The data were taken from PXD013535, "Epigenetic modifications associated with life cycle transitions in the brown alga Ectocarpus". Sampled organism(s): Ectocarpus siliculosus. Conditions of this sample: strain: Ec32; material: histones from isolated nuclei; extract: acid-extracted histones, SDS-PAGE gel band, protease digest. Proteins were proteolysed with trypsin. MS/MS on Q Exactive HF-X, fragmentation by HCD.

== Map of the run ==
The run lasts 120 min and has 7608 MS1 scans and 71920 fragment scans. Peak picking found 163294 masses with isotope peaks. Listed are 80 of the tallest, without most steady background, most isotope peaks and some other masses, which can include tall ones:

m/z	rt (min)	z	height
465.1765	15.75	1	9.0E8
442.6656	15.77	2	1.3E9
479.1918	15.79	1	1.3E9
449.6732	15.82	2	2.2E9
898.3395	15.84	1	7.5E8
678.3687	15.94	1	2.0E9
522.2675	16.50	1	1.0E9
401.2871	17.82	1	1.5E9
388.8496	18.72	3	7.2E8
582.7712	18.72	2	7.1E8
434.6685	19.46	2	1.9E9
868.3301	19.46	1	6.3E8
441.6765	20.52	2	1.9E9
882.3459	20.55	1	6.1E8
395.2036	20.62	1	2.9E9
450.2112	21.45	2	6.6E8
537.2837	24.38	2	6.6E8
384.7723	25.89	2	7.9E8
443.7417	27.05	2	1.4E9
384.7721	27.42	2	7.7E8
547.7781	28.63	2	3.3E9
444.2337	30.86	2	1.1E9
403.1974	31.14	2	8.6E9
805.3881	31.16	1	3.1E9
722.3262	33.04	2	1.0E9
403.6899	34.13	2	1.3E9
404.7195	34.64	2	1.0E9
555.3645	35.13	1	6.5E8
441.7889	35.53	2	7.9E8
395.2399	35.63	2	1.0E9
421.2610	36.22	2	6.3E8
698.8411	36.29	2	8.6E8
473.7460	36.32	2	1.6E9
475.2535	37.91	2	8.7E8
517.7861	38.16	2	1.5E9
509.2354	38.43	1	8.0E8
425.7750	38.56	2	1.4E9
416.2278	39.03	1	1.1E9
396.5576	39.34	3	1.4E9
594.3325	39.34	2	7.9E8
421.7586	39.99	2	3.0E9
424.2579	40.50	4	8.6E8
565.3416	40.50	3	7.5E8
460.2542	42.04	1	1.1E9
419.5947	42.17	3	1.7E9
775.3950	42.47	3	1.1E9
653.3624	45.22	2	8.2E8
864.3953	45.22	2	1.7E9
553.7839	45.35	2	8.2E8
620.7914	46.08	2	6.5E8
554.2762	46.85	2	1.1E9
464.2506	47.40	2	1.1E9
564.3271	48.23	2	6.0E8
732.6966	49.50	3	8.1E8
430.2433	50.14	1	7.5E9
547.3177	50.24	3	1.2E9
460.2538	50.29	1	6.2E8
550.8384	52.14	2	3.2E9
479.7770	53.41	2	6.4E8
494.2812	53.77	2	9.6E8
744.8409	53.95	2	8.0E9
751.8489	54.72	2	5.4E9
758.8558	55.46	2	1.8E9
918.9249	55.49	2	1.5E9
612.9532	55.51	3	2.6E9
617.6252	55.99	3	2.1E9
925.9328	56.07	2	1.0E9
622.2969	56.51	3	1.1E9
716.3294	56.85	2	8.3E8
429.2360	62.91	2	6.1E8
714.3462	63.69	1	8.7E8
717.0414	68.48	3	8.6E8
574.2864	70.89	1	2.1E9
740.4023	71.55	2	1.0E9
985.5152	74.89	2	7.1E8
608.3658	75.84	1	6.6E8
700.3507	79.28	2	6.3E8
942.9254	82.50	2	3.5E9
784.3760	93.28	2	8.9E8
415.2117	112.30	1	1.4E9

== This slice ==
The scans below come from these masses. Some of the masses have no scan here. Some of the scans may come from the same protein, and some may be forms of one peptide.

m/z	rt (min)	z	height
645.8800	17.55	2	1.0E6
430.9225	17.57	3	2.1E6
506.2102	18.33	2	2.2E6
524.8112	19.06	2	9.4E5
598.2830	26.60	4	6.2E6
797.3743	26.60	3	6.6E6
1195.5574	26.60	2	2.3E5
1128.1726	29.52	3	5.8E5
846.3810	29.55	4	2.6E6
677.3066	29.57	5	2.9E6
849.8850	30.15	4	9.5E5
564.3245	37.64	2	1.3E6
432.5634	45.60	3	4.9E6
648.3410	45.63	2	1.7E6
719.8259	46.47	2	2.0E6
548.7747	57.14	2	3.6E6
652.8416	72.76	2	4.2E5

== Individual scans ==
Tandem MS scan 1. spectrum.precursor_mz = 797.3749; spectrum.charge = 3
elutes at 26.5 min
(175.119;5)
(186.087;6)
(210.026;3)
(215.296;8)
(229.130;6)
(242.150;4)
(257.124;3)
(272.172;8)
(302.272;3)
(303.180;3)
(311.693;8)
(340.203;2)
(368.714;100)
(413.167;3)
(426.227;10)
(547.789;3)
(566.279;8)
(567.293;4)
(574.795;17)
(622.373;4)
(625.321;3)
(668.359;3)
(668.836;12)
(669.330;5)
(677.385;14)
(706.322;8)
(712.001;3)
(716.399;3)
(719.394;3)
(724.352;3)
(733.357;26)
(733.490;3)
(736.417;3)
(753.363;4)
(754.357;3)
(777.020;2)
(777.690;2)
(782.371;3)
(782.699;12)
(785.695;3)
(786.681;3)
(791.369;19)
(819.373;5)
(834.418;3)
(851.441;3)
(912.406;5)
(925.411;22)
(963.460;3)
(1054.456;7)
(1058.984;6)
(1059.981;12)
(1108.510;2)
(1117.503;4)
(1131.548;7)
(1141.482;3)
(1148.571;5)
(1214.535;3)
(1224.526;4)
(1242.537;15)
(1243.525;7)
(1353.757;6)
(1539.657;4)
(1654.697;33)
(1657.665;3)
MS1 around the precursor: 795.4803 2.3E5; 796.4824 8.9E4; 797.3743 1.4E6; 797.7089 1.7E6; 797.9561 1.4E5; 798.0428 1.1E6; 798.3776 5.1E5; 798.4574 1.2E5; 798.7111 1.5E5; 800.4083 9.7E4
Annotation: 175.119: y1 +R; 272.172: y2 +P; 622.373: y5 +PPR; 311.693: y5++; 340.203: y6++ +G; 736.417: y7 +G; 368.714: y7++; 851.441: y8 +D; 426.227: y8++; 1148.571: y11 +PAE; 574.795: y11++; 625.321: y12++ +T; 668.836: y13++ +S; 733.357: y14++ +E; 819.373: y16++ +GD; 912.406: y18++ +GE; 1131.548: y23++; 186.087: b3 +AGG; 257.124: b4 +A; 567.293: b7 +PGR; 753.363: b9 +GE; 925.411: b11 +GD; 1054.456: b12 +E; 1141.482: b13 +S; 1242.537: b14 +T; 1539.657: b17 +PAE; 1654.697: b18 +D; 1059.981: b23++; 1108.510: b24++ +P; 303.180: y5-NH3++; 719.394: y7-NH3; 834.418: y8-NH3; 963.460: y9-NH3; 566.279: y11-NH3++; 724.352: y14-H2O++; 1058.984: y21-NH3++; 1224.526: b14-H2O; 229.130: a4; 1214.535: a14; 791.369: p-H2O+++; 413.167: int(PAED)
Candidates, best first:
* AGGAPGRGEGDESTPAEDGGPPRPR (prob. 99%)
From: Hyaluronan/mRNA-binding protein domain-containing protein (Esi_0378_0023, D7FZM3)

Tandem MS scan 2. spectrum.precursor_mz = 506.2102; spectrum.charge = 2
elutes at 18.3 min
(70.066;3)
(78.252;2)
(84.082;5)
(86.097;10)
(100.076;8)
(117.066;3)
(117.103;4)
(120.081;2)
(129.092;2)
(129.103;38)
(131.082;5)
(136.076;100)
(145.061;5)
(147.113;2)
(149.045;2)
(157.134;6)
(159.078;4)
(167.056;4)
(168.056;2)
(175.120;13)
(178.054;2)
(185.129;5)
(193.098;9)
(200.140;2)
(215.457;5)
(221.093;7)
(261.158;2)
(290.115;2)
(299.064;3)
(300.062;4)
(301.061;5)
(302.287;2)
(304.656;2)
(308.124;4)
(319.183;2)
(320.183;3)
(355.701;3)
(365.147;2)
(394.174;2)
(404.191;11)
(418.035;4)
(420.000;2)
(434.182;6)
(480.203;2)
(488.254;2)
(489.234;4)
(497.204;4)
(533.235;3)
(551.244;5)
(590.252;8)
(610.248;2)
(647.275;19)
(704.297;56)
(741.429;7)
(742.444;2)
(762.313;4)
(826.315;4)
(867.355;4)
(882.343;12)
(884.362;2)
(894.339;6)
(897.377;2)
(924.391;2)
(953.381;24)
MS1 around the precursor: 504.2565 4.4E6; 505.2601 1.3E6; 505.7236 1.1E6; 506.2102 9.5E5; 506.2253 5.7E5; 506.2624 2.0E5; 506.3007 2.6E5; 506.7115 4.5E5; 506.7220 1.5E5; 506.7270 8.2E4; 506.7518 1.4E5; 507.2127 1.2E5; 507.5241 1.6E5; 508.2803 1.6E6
Annotation: 175.120: y1 +R; 404.191: y4 +GGD; 533.235: y5 +E; 590.252: y6 +G; 647.275: y7 +G; 704.297: y8 +G; 867.355: y9 +Y; 434.182: y9++; 924.391: y10 +G; 145.061: b2 +SG; 308.124: b3 +Y; 365.147: b4 +G; 290.115: b3-H2O; 117.066: a2; 497.204: p-H2O++; 193.098: int(GY-CO); 221.093: int(GY); 136.076: immonium Y
Candidates, best first:
* SGYGGGEGGDR (prob. 99%)
From: Hyaluronan/mRNA-binding protein domain-containing protein (Esi_0378_0023, D7FZM3)

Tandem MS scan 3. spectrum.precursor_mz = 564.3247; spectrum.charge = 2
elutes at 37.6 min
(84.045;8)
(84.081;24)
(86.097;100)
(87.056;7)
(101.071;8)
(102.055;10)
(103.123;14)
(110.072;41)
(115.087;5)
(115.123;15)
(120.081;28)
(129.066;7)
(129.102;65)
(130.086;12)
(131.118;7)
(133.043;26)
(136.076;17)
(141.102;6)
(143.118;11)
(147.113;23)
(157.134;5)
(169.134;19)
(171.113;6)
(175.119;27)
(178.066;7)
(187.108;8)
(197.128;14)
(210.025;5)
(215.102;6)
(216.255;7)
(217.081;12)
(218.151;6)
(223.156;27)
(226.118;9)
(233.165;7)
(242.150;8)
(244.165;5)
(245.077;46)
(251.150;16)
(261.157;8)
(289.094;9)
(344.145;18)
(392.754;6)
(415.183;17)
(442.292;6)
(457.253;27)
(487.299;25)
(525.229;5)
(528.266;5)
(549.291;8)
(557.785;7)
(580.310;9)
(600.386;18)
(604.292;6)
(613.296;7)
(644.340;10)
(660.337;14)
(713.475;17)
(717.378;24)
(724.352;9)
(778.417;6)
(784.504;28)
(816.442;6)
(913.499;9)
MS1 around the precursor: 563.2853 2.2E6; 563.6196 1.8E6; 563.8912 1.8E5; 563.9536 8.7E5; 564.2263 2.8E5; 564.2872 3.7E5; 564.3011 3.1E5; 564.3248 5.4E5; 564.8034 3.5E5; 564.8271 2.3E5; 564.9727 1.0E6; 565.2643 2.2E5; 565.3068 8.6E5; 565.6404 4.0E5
Annotation: 600.386: y5; 784.504: y7 +AL; 392.754: y7++; 442.292: y8++ +V; 245.077: b2 +ED; 344.145: b3 +V; 415.183: b4 +A; 528.266: b5 +L; 102.055: a1; 217.081: a2; 84.045: immonium E-H2O; 86.097: immonium L/I; 87.056: immonium N
Candidates, best first:
* EDVALALLNR(me) (prob. 40%)
From: Pentacotripeptide-repeat region of PRORP domain-containing protein (Esi_0002_0221, D7FQ89), if the peptide is right
Likely co-fragmented peptide: VDPVLEQEAK (2+, m/z 564.30): 147.113: y1; 215.102: b2; 218.151: y2; 604.292: y5; 717.378: y6; 816.442: y7; 913.499: y8

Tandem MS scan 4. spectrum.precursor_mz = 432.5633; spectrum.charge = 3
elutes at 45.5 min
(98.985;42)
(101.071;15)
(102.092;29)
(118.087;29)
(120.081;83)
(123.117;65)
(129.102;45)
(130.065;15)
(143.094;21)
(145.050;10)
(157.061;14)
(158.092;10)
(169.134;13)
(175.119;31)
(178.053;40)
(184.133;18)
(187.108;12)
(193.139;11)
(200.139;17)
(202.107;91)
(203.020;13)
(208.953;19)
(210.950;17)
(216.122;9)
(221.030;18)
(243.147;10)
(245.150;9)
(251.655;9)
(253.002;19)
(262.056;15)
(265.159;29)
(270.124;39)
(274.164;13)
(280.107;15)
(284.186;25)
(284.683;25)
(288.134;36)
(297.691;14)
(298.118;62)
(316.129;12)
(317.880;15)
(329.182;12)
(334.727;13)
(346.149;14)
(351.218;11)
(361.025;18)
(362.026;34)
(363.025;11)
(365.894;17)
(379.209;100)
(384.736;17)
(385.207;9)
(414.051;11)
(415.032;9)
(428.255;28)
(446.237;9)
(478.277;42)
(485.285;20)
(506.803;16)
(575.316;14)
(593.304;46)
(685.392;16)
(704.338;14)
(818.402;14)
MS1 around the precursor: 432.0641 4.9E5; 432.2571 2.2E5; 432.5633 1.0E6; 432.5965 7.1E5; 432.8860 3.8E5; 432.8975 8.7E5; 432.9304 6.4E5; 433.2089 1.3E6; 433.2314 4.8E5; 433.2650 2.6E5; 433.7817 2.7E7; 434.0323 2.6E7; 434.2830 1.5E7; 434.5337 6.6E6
Annotation: 175.119: y1 +R; 379.209: y3 +GF; 478.277: y4 +V; 593.304: y5 +D; 200.139: b2 +AK; 329.182: b3 +E; 575.316: b5 +VF; 818.402: b7 +QD; 158.092: y1-NH3; 704.338: y6-NH3; 101.071: immonium Q; 120.081: immonium F
Candidates, best first:
* AKEVFQDVGFR (prob. 99%)
From: Hyaluronan/mRNA-binding protein domain-containing protein (Esi_0378_0023, D7FZM3)

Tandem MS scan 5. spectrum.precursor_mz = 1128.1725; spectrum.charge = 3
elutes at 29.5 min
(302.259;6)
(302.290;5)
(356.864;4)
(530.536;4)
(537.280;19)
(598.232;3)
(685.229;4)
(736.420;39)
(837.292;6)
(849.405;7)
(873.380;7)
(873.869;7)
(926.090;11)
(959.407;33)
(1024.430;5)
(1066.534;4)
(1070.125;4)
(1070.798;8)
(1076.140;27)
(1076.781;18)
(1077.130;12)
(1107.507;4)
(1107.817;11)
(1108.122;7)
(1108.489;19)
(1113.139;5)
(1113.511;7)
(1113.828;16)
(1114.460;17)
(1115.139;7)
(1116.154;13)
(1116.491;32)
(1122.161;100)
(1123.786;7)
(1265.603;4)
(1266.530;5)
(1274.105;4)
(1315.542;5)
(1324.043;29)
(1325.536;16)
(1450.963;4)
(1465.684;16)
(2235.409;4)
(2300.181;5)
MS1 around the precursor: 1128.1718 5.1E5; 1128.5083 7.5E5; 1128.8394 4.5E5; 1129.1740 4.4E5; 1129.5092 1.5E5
Annotation: 736.420: y7; 1465.684: y14; 837.292: b10; 873.380: b20++; 959.407: b22++ +GD; 1266.530: b28++; 1324.043: b29++ +D; 1315.542: b29-NH3++; 1122.161: p-H2O+++
Candidates, best first:
* SGYGGGEGGDRAGGAPGRGEGDESTPAEDGGPPRPR (prob. 60%)
From: Hyaluronan/mRNA-binding protein domain-containing protein (Esi_0378_0023, D7FZM3), if the peptide is right

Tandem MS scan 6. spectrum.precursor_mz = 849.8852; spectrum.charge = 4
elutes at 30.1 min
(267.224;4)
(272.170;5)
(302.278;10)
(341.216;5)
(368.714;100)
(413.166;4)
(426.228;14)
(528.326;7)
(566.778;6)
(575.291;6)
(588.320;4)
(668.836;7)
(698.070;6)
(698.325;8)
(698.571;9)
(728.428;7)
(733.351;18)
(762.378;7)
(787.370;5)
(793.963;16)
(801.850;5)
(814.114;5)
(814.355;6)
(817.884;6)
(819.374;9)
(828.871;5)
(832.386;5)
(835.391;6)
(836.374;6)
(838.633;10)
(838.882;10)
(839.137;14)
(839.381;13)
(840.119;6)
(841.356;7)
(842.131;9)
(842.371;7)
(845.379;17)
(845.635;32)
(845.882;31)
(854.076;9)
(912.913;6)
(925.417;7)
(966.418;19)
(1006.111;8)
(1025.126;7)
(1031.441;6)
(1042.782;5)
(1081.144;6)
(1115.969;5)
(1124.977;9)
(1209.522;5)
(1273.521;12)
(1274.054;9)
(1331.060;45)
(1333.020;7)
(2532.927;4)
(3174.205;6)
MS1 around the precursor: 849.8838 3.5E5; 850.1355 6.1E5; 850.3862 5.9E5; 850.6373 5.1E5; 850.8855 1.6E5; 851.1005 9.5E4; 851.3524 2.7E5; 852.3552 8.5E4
Annotation: 272.170: y2 +PR; 368.714: y7++; 426.228: y8++ +D; 668.836: y13++; 733.351: y14++ +E; 819.374: y16++ +GD; 854.076: y26+++; 787.370: b18++; 966.418: b22++; 1124.977: b25++ +EST; 1273.521: b28++ +PAE; 1331.060: b29++ +D; 1115.969: b25-H2O++; 845.379: p-H2O++++; 845.635: p-NH3++++; 413.166: int(PAED); 845.882: p-NH3++++ M+1
Candidates, best first:
* SGYGGGEGGDRAGGAPGR(me)GEGDESTPAEDGGPPRPR (prob. 45%)
* SGYGGGEGGDR(me)AGGAPGRGEGDESTPAEDGGPPRPR (prob. 45%)
From: Hyaluronan/mRNA-binding protein domain-containing protein (Esi_0378_0023, D7FZM3)

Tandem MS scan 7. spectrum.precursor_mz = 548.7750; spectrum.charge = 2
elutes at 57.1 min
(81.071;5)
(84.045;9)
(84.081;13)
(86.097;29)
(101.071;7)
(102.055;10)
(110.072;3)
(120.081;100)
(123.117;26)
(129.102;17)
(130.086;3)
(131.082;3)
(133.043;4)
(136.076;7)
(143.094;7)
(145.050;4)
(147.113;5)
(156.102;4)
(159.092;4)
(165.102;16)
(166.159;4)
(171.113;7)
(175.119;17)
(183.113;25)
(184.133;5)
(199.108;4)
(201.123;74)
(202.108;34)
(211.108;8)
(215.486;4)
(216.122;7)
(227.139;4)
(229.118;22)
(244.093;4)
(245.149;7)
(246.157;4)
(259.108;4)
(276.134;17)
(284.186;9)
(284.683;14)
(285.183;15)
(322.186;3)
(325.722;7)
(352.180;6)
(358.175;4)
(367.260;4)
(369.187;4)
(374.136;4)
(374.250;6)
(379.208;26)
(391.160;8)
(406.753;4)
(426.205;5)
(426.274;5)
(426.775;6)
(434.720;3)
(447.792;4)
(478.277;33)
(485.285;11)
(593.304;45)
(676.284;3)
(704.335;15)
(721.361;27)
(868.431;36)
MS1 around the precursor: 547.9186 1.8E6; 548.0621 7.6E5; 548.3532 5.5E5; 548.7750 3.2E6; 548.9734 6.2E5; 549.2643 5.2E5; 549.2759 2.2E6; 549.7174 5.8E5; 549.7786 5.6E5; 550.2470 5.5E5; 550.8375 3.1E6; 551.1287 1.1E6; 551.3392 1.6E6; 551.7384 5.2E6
Against scan 4, this peptide measures about 199.13 Da lighter. The peaks in common include scan 4's y1, y3, y4 and y5.
Annotation: 175.119: y1 +R; 322.186: y2 +F; 379.208: y3 +G; 478.277: y4 +V; 593.304: y5 +D; 721.361: y6 +Q; 868.431: y7 +F; 434.720: y7++; 229.118: b2 +EV; 704.335: y6-NH3; 352.180: y6-H2O++; 426.205: y7-NH3++; 211.108: b2-H2O; 358.175: b3-H2O; 102.055: a1; 201.123: a2; 244.093: int(QD); 276.134: int(FQ); 391.160: int(FQD); 84.045: immonium E-H2O; 101.071: immonium Q; 120.081: immonium F
Candidates, best first:
* EVFQDVGFR (prob. 99%)
From: Hyaluronan/mRNA-binding protein domain-containing protein (Esi_0378_0023, D7FZM3)

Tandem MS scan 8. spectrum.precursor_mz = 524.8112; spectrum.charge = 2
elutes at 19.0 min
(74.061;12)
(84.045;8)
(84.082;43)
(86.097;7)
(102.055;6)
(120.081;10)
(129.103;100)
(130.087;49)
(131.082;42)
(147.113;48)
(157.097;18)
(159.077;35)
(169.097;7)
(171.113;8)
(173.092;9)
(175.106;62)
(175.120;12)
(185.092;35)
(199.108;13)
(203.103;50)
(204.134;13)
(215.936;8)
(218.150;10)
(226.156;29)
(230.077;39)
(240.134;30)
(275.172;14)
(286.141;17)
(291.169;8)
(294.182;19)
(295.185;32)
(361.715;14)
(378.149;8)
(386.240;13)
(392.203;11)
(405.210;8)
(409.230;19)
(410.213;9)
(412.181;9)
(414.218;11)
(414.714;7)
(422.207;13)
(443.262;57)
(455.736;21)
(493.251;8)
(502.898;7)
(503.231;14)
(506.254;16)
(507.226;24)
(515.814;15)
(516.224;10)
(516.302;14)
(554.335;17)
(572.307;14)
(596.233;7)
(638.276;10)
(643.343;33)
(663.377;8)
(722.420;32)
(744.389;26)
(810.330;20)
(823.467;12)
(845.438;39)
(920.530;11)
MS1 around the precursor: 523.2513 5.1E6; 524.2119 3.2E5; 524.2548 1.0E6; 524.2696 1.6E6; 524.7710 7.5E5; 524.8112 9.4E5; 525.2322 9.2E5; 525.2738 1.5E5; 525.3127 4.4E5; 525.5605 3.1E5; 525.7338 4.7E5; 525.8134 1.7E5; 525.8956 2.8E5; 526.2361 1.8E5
Annotation: 147.113: y1 +K; 218.150: y2 +A; 386.240: y4 +PA; 554.335: y6 +PA; 722.420: y8 +PA; 361.715: y8++; 823.467: y9 +T; 920.530: y10 +P; 226.156: b2 +KP; 663.377: b7; 129.103: y1-H2O; 130.087: y1-NH3; 516.302: p-NH3++; 240.134: int(APA); 74.061: immonium T; 84.082: immonium K-NH3
Candidates, best first:
* KPTPAPAPAAK (prob. 99%)
From: Hyaluronan/mRNA-binding protein domain-containing protein (Esi_0378_0023, D7FZM3)

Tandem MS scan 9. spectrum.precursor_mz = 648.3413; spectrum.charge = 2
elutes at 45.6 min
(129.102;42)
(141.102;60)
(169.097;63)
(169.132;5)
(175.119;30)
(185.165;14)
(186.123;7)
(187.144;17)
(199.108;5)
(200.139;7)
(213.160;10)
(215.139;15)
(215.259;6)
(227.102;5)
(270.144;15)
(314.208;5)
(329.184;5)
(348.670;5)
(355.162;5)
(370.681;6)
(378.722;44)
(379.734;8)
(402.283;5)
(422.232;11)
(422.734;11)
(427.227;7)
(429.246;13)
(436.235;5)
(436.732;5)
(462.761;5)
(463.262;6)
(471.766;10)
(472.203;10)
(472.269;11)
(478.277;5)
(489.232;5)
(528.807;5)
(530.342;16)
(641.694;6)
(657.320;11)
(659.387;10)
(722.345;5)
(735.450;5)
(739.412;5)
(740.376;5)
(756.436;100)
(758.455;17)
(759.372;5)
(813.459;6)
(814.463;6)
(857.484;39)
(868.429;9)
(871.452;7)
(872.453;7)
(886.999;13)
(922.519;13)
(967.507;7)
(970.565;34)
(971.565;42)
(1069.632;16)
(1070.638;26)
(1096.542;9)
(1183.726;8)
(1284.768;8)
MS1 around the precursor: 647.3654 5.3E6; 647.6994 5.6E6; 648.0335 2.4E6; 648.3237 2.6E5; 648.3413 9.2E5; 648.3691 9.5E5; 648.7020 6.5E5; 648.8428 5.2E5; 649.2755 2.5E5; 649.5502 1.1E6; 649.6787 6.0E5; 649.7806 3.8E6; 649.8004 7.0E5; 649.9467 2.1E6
Same neutral mass as scan 4, in a different charge state and at about the same time. The peaks in common include scan 4's b2, b3, y1 and y4.
Annotation: 175.119: y1 +R; 478.277: y4 +VGF; 868.429: y7 +FQD; 967.507: y8 +V; 1096.542: y9 +E; 200.139: b2 +AK; 329.184: b3 +E
Candidates, best first:
* AKEVFQDVGFR (prob. 90%)
From: Hyaluronan/mRNA-binding protein domain-containing protein (Esi_0378_0023, D7FZM3)

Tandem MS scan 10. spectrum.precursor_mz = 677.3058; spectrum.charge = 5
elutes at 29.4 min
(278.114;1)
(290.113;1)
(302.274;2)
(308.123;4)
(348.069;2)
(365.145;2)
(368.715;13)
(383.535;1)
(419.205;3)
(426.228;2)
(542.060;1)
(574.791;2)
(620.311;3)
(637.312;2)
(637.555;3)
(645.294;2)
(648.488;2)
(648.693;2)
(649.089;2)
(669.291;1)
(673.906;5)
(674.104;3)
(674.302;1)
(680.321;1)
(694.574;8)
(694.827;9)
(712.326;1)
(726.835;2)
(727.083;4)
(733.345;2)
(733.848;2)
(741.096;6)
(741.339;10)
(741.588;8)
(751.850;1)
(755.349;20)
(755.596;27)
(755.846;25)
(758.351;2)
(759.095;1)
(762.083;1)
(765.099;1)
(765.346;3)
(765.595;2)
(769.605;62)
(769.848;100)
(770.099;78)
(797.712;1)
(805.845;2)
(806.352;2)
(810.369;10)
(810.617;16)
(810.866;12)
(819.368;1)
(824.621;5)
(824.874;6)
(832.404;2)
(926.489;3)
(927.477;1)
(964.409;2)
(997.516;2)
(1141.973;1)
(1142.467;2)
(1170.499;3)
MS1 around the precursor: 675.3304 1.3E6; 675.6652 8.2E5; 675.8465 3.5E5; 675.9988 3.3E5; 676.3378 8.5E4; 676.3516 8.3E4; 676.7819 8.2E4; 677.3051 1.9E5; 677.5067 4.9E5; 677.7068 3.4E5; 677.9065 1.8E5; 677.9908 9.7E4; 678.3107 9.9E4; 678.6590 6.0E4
Compared with scan 1, this peptide measures about 992.39 Da heavier. Recurring here: scan 1's y7++, y8++, y11++, y14++ and y16++.
Annotation: 368.715: y7++; 426.228: y8++ +D; 574.791: y11++ +PAE; 383.535: y11+++; 733.345: y14++ +EST; 819.368: y16++ +GD; 308.123: b3 +SGY; 365.145: b4 +G; 810.369: y16-H2O++; 810.866: y16-NH3++; 290.113: b3-H2O; 673.906: p-NH3^5; 674.104: p-NH3^5 M+1; 674.302: p-NH3^5 M+2; 733.848: y14++ M+1
Candidates, best first:
* SGYGGGEGGDRAGGAPGRGEGDESTPAEDGGPPRPR (prob. 60%)
From: Hyaluronan/mRNA-binding protein domain-containing protein (Esi_0378_0023, D7FZM3), if the peptide is right

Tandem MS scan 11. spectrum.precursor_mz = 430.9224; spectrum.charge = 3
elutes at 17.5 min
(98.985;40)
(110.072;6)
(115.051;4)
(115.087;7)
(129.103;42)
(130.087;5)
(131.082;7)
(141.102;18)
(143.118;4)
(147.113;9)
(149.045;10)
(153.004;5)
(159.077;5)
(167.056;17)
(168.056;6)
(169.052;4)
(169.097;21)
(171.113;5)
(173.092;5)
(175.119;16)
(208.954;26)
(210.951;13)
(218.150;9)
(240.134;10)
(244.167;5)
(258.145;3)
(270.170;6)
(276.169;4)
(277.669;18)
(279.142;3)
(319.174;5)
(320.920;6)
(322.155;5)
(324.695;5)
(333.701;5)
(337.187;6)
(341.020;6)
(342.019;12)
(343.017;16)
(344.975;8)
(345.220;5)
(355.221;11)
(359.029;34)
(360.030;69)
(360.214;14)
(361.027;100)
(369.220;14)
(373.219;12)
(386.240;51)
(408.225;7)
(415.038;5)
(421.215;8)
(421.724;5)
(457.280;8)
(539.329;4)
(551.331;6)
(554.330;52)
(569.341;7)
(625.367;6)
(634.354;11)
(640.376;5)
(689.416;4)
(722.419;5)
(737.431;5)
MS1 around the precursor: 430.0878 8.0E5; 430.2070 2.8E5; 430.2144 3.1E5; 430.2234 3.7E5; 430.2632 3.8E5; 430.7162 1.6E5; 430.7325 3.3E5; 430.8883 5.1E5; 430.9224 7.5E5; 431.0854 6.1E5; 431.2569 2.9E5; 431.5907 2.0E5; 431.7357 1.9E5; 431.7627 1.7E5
Compared with scan 8, this peptide measures about 242.14 Da heavier. Recurring here: that scan's y1, y2, y4, y6 and y8.
Annotation: 147.113: y1 +K; 218.150: y2 +A; 386.240: y4 +PA; 457.280: y5 +A; 554.330: y6 +P; 277.669: y6++; 625.367: y7 +A; 722.419: y8 +P; 115.051: b2 +GG; 569.341: b6; 333.701: b7++ +P; 737.431: b8 +A; 369.220: b8++; 129.103: y1-H2O; 130.087: y1-NH3; 551.331: b6-H2O; 276.169: b6-H2O++; 324.695: b7-H2O++; 360.214: b8-H2O++; 240.134: int(APA); 337.187: int(PAPA); 408.225: int(PAPAA)
Candidates, best first:
* GGKKPTPAPAPAAK (prob. 99%)
From: Hyaluronan/mRNA-binding protein domain-containing protein (Esi_0378_0023, D7FZM3)

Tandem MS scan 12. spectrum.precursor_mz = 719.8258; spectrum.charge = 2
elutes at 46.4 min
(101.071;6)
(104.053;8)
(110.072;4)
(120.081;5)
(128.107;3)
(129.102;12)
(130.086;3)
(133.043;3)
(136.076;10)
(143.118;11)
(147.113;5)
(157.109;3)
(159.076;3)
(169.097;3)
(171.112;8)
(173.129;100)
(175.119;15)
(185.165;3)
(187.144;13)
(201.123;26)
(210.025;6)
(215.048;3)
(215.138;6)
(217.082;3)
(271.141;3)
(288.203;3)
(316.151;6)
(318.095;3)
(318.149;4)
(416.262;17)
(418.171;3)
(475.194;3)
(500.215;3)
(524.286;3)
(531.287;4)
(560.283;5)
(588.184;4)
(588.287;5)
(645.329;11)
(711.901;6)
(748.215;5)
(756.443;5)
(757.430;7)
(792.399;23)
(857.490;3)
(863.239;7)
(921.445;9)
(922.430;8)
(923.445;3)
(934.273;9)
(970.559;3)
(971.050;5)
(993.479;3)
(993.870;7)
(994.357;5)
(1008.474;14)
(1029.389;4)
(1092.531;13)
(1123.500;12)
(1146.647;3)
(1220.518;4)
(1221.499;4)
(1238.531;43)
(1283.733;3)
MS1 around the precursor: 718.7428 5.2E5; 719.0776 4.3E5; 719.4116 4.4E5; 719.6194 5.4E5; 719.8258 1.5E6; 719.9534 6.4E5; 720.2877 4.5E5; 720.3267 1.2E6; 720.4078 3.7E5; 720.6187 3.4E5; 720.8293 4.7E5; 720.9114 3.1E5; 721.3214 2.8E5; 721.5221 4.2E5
Annotation: 175.119: y1 +R; 288.203: y2 +I; 416.262: y4 +GA; 531.287: y5 +D; 645.329: y6 +N; 792.399: y7 +F; 921.445: y8 +E; 1008.474: y9 +S; 1123.500: y10 +D; 1238.531: y11 +D; 201.123: b2 +TV; 316.151: b3 +D; 157.109: y1-H2O; 1220.518: y11-H2O; 1221.499: y11-NH3; 173.129: a2; 217.082: int(SE); 318.095: int(DDS); 120.081: immonium F
Candidates, best first:
* TVDDSEFNDGAIR (prob. 99%)
From: Hyaluronan/mRNA-binding protein domain-containing protein (Esi_0378_0023, D7FZM3)

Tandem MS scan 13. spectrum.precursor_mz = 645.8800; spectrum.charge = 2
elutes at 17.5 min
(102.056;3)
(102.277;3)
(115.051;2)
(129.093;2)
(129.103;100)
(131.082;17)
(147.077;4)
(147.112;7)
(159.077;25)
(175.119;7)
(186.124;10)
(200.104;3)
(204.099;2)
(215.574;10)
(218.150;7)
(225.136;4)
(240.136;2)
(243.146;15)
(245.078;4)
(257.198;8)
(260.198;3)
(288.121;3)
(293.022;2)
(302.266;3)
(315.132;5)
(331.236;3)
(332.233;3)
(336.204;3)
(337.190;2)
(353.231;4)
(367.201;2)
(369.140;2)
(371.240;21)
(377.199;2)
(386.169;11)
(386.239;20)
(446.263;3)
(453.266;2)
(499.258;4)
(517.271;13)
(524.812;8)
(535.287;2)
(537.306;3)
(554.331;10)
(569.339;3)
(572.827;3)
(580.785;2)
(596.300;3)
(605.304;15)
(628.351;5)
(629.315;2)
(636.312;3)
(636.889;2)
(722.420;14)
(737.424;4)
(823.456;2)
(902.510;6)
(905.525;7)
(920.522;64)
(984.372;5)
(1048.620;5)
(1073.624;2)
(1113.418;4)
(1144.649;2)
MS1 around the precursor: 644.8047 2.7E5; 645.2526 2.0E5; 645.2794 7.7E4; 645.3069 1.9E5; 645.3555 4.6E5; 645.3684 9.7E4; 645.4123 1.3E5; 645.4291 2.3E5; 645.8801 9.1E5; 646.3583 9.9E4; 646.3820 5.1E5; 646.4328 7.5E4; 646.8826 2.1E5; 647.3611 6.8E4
Same neutral mass as scan 11, in a different charge state and at about the same time. The peaks in common include scan 11's b2, b6, b8, y1, y2, y4, y6 and y8.
Annotation: 147.112: y1 +K; 218.150: y2 +A; 386.239: y4 +PA; 554.331: y6 +PA; 722.420: y8 +PA; 823.456: y9 +T; 920.522: y10 +P; 1048.620: y11 +K; 524.812: y11++; 115.051: b2 +GG; 243.146: b3 +K; 371.240: b4 +K; 569.339: b6 +PT; 737.424: b8 +PA; 905.525: b10 +PA; 453.266: b10++; 1073.624: b12 +PA; 537.306: b12++; 1144.649: b13 +A; 572.827: b13++; 129.103: y1-H2O; 902.510: y10-H2O; 225.136: b3-H2O; 353.231: b4-H2O; 186.124: int(GK); 240.136: int(APA); 257.198: int(KK); 535.287: int(PTPAPA)
Candidates, best first:
* GGKKPTPAPAPAAK (prob. 99%)
From: Hyaluronan/mRNA-binding protein domain-containing protein (Esi_0378_0023, D7FZM3)

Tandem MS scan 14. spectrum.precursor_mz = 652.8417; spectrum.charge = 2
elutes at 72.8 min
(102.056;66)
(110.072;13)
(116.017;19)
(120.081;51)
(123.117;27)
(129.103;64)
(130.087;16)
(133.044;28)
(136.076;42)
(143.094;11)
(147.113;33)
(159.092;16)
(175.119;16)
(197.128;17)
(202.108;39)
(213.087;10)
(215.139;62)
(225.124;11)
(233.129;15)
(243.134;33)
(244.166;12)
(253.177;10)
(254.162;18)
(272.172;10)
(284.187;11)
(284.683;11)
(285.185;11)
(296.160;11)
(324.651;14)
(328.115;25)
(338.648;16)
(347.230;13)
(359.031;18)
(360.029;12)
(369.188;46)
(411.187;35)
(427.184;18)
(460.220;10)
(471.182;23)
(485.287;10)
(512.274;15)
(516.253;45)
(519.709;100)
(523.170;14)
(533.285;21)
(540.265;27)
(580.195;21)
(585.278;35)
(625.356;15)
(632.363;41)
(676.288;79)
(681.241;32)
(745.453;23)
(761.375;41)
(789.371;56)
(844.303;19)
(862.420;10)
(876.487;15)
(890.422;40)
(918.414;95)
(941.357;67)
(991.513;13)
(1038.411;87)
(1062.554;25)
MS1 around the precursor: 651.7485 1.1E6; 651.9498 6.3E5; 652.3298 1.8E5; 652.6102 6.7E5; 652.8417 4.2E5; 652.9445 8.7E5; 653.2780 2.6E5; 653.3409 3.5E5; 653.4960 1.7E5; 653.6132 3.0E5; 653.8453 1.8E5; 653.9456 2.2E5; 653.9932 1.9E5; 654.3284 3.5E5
Annotation: 147.113: y1 +K; 347.230: y3 +SI; 632.363: y6 +GEV; 745.453: y7 +I; 876.487: y8 +M; 991.513: y9 +D; 1062.554: y10 +A; 243.134: b2 +EL; 129.103: y1-H2O; 130.087: y1-NH3; 225.124: b2-H2O; 296.160: b3-H2O; 411.187: b4-H2O; 102.056: a1; 215.139: a2
Candidates, best first:
* ELADMIGEVSIK (prob. 99%)
From: Hyaluronan/mRNA-binding protein domain-containing protein (Esi_0378_0023, D7FZM3)

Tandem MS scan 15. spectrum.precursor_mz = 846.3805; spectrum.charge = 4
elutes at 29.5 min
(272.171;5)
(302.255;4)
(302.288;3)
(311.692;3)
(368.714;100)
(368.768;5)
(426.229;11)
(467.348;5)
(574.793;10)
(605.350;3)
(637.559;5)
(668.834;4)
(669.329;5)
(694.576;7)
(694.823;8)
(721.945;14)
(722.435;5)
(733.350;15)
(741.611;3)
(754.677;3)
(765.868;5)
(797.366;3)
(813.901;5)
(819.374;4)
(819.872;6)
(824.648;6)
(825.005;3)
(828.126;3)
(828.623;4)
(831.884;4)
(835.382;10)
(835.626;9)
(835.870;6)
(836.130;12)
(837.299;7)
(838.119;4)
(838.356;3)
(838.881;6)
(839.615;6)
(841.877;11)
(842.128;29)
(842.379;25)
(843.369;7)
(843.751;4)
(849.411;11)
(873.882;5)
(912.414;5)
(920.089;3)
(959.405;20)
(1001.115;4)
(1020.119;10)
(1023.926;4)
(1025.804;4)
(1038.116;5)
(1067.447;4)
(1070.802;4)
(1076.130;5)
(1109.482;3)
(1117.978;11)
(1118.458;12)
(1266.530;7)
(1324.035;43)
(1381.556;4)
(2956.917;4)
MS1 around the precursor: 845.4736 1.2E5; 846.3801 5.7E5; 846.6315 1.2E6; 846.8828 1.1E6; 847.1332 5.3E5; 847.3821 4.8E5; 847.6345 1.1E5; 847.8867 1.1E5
Against scan 1, this peptide measures about 992.39 Da heavier. Shared peaks include scan 1's y5++, y7++, y8++, y11++, y13++, y14++, y16++ and y18++.
Annotation: 272.171: y2 +PR; 311.692: y5++ +PPR; 368.714: y7++ +GG; 426.229: y8++ +D; 574.793: y11++ +PAE; 668.834: y13++ +ST; 733.350: y14++ +E; 819.374: y16++ +GD; 912.414: y18++ +GE; 754.677: y23+++; 797.366: y25+++ +AG; 849.411: y26+++ +R; 1025.804: y33+++; 837.299: b10; 959.405: b22++; 1023.926: b23++ +E; 1067.447: b24++ +S; 1117.978: b25++ +T; 1266.530: b28++ +PAE; 1324.035: b29++ +D; 605.350: y5-NH3; 841.877: p-H2O++++; 842.128: p-NH3++++; 669.329: y13++ M+1; 819.872: y16++ M+1; 842.379: p-NH3++++ M+1
Candidates, best first:
* SGYGGGEGGDRAGGAPGRGEGDESTPAEDGGPPRPR (prob. 90%)
From: Hyaluronan/mRNA-binding protein domain-containing protein (Esi_0378_0023, D7FZM3)

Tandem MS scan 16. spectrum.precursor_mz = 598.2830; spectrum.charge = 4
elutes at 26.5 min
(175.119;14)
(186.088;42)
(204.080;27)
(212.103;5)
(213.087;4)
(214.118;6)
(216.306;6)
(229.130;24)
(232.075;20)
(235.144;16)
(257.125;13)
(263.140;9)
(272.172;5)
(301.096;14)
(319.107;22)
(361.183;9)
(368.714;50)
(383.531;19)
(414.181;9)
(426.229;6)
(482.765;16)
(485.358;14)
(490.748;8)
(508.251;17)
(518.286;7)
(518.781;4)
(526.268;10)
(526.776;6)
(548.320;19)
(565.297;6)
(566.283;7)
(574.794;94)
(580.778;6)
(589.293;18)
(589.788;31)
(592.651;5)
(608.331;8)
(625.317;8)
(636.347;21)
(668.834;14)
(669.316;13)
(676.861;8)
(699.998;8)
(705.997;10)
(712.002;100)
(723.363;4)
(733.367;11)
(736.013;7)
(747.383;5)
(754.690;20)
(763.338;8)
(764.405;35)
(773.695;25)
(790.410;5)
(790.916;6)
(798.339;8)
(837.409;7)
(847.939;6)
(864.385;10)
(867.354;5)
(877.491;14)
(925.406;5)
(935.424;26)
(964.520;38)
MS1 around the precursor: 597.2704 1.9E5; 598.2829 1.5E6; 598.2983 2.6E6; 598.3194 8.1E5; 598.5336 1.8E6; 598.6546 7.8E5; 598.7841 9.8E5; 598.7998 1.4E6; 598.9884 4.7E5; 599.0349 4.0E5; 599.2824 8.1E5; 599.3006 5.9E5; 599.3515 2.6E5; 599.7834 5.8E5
Same neutral mass as scan 1, at another charge and at about the same time. Recurring here: that scan's b11, y1, y2, y7++, y8++, y11++, y12++ and y13++.
Annotation: 175.119: y1 +R; 272.172: y2 +P; 368.714: y7++; 426.229: y8++ +D; 490.748: y9++ +E; 526.268: y10++ +A; 574.794: y11++ +P; 383.531: y11+++; 625.317: y12++ +T; 668.834: y13++ +S; 712.002: y21+++; 754.690: y23+++ +GA; 773.695: y24+++ +G; 186.088: b3 +AGG; 257.125: b4 +A; 925.406: b11; 566.283: y11-NH3++; 229.130: a4; 212.103: int(GGP)
Candidates, best first:
* AGGAPGRGEGDESTPAEDGGPPRPR (prob. 99%)
From: Hyaluronan/mRNA-binding protein domain-containing protein (Esi_0378_0023, D7FZM3)
Likely co-fragmented peptide: C(cam)ASIQKFGER (2+, m/z 598.30): 232.075: b2; 319.107: b3; 361.183: y3; 508.251: y4; 636.347: y5; 764.405: y6; 877.491: y7; 964.520: y8

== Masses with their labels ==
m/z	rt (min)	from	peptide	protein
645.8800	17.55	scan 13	GGKKPTPAPAPAAK	Hyaluronan/mRNA-binding protein domain-containing protein (D7FZM3)
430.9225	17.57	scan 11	GGKKPTPAPAPAAK	Hyaluronan/mRNA-binding protein domain-containing protein (D7FZM3)
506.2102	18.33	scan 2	SGYGGGEGGDR	Hyaluronan/mRNA-binding protein domain-containing protein (D7FZM3)
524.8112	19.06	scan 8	KPTPAPAPAAK	Hyaluronan/mRNA-binding protein domain-containing protein (D7FZM3)
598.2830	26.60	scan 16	AGGAPGRGEGDESTPAEDGGPPRPR	Hyaluronan/mRNA-binding protein domain-containing protein (D7FZM3)
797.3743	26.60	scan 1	AGGAPGRGEGDESTPAEDGGPPRPR	Hyaluronan/mRNA-binding protein domain-containing protein (D7FZM3)
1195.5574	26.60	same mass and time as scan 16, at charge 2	AGGAPGRGEGDESTPAEDGGPPRPR	Hyaluronan/mRNA-binding protein domain-containing protein (D7FZM3)
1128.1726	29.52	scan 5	SGYGGGEGGDRAGGAPGRGEGDESTPAEDGGPPRPR (uncertain)	Hyaluronan/mRNA-binding protein domain-containing protein (D7FZM3), if the peptide is right
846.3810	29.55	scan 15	SGYGGGEGGDRAGGAPGRGEGDESTPAEDGGPPRPR	Hyaluronan/mRNA-binding protein domain-containing protein (D7FZM3)
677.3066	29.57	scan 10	SGYGGGEGGDRAGGAPGRGEGDESTPAEDGGPPRPR (uncertain)	Hyaluronan/mRNA-binding protein domain-containing protein (D7FZM3), if the peptide is right
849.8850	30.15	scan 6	SGYGGGEGGDRAGGAPGR(me)GEGDESTPAEDGGPPRPR (site uncertain)	Hyaluronan/mRNA-binding protein domain-containing protein (D7FZM3)
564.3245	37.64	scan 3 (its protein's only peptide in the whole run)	EDVALALLNR(me) (only a guess)	Pentacotripeptide-repeat region of PRORP domain-containing protein (D7FQ89), if the peptide is right (rests on one peptide)
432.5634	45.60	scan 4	AKEVFQDVGFR	Hyaluronan/mRNA-binding protein domain-containing protein (D7FZM3)
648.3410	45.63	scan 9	AKEVFQDVGFR	Hyaluronan/mRNA-binding protein domain-containing protein (D7FZM3)
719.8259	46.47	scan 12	TVDDSEFNDGAIR	Hyaluronan/mRNA-binding protein domain-containing protein (D7FZM3)
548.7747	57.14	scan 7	EVFQDVGFR	Hyaluronan/mRNA-binding protein domain-containing protein (D7FZM3)
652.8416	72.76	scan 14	ELADMIGEVSIK	Hyaluronan/mRNA-binding protein domain-containing protein (D7FZM3)

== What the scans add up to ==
- Scans 1, 2, 4, 6, 7, 8, 9, 11, 12, 13, 14, 15 and 16: 9 peptides of Hyaluronan/mRNA-binding protein domain-containing protein (Esi_0378_0023, D7FZM3). These scans cover residues 38-51, 300-324, 351-361 and 401-436 of its 488 residues. Scans 5 and 10 may belong here too.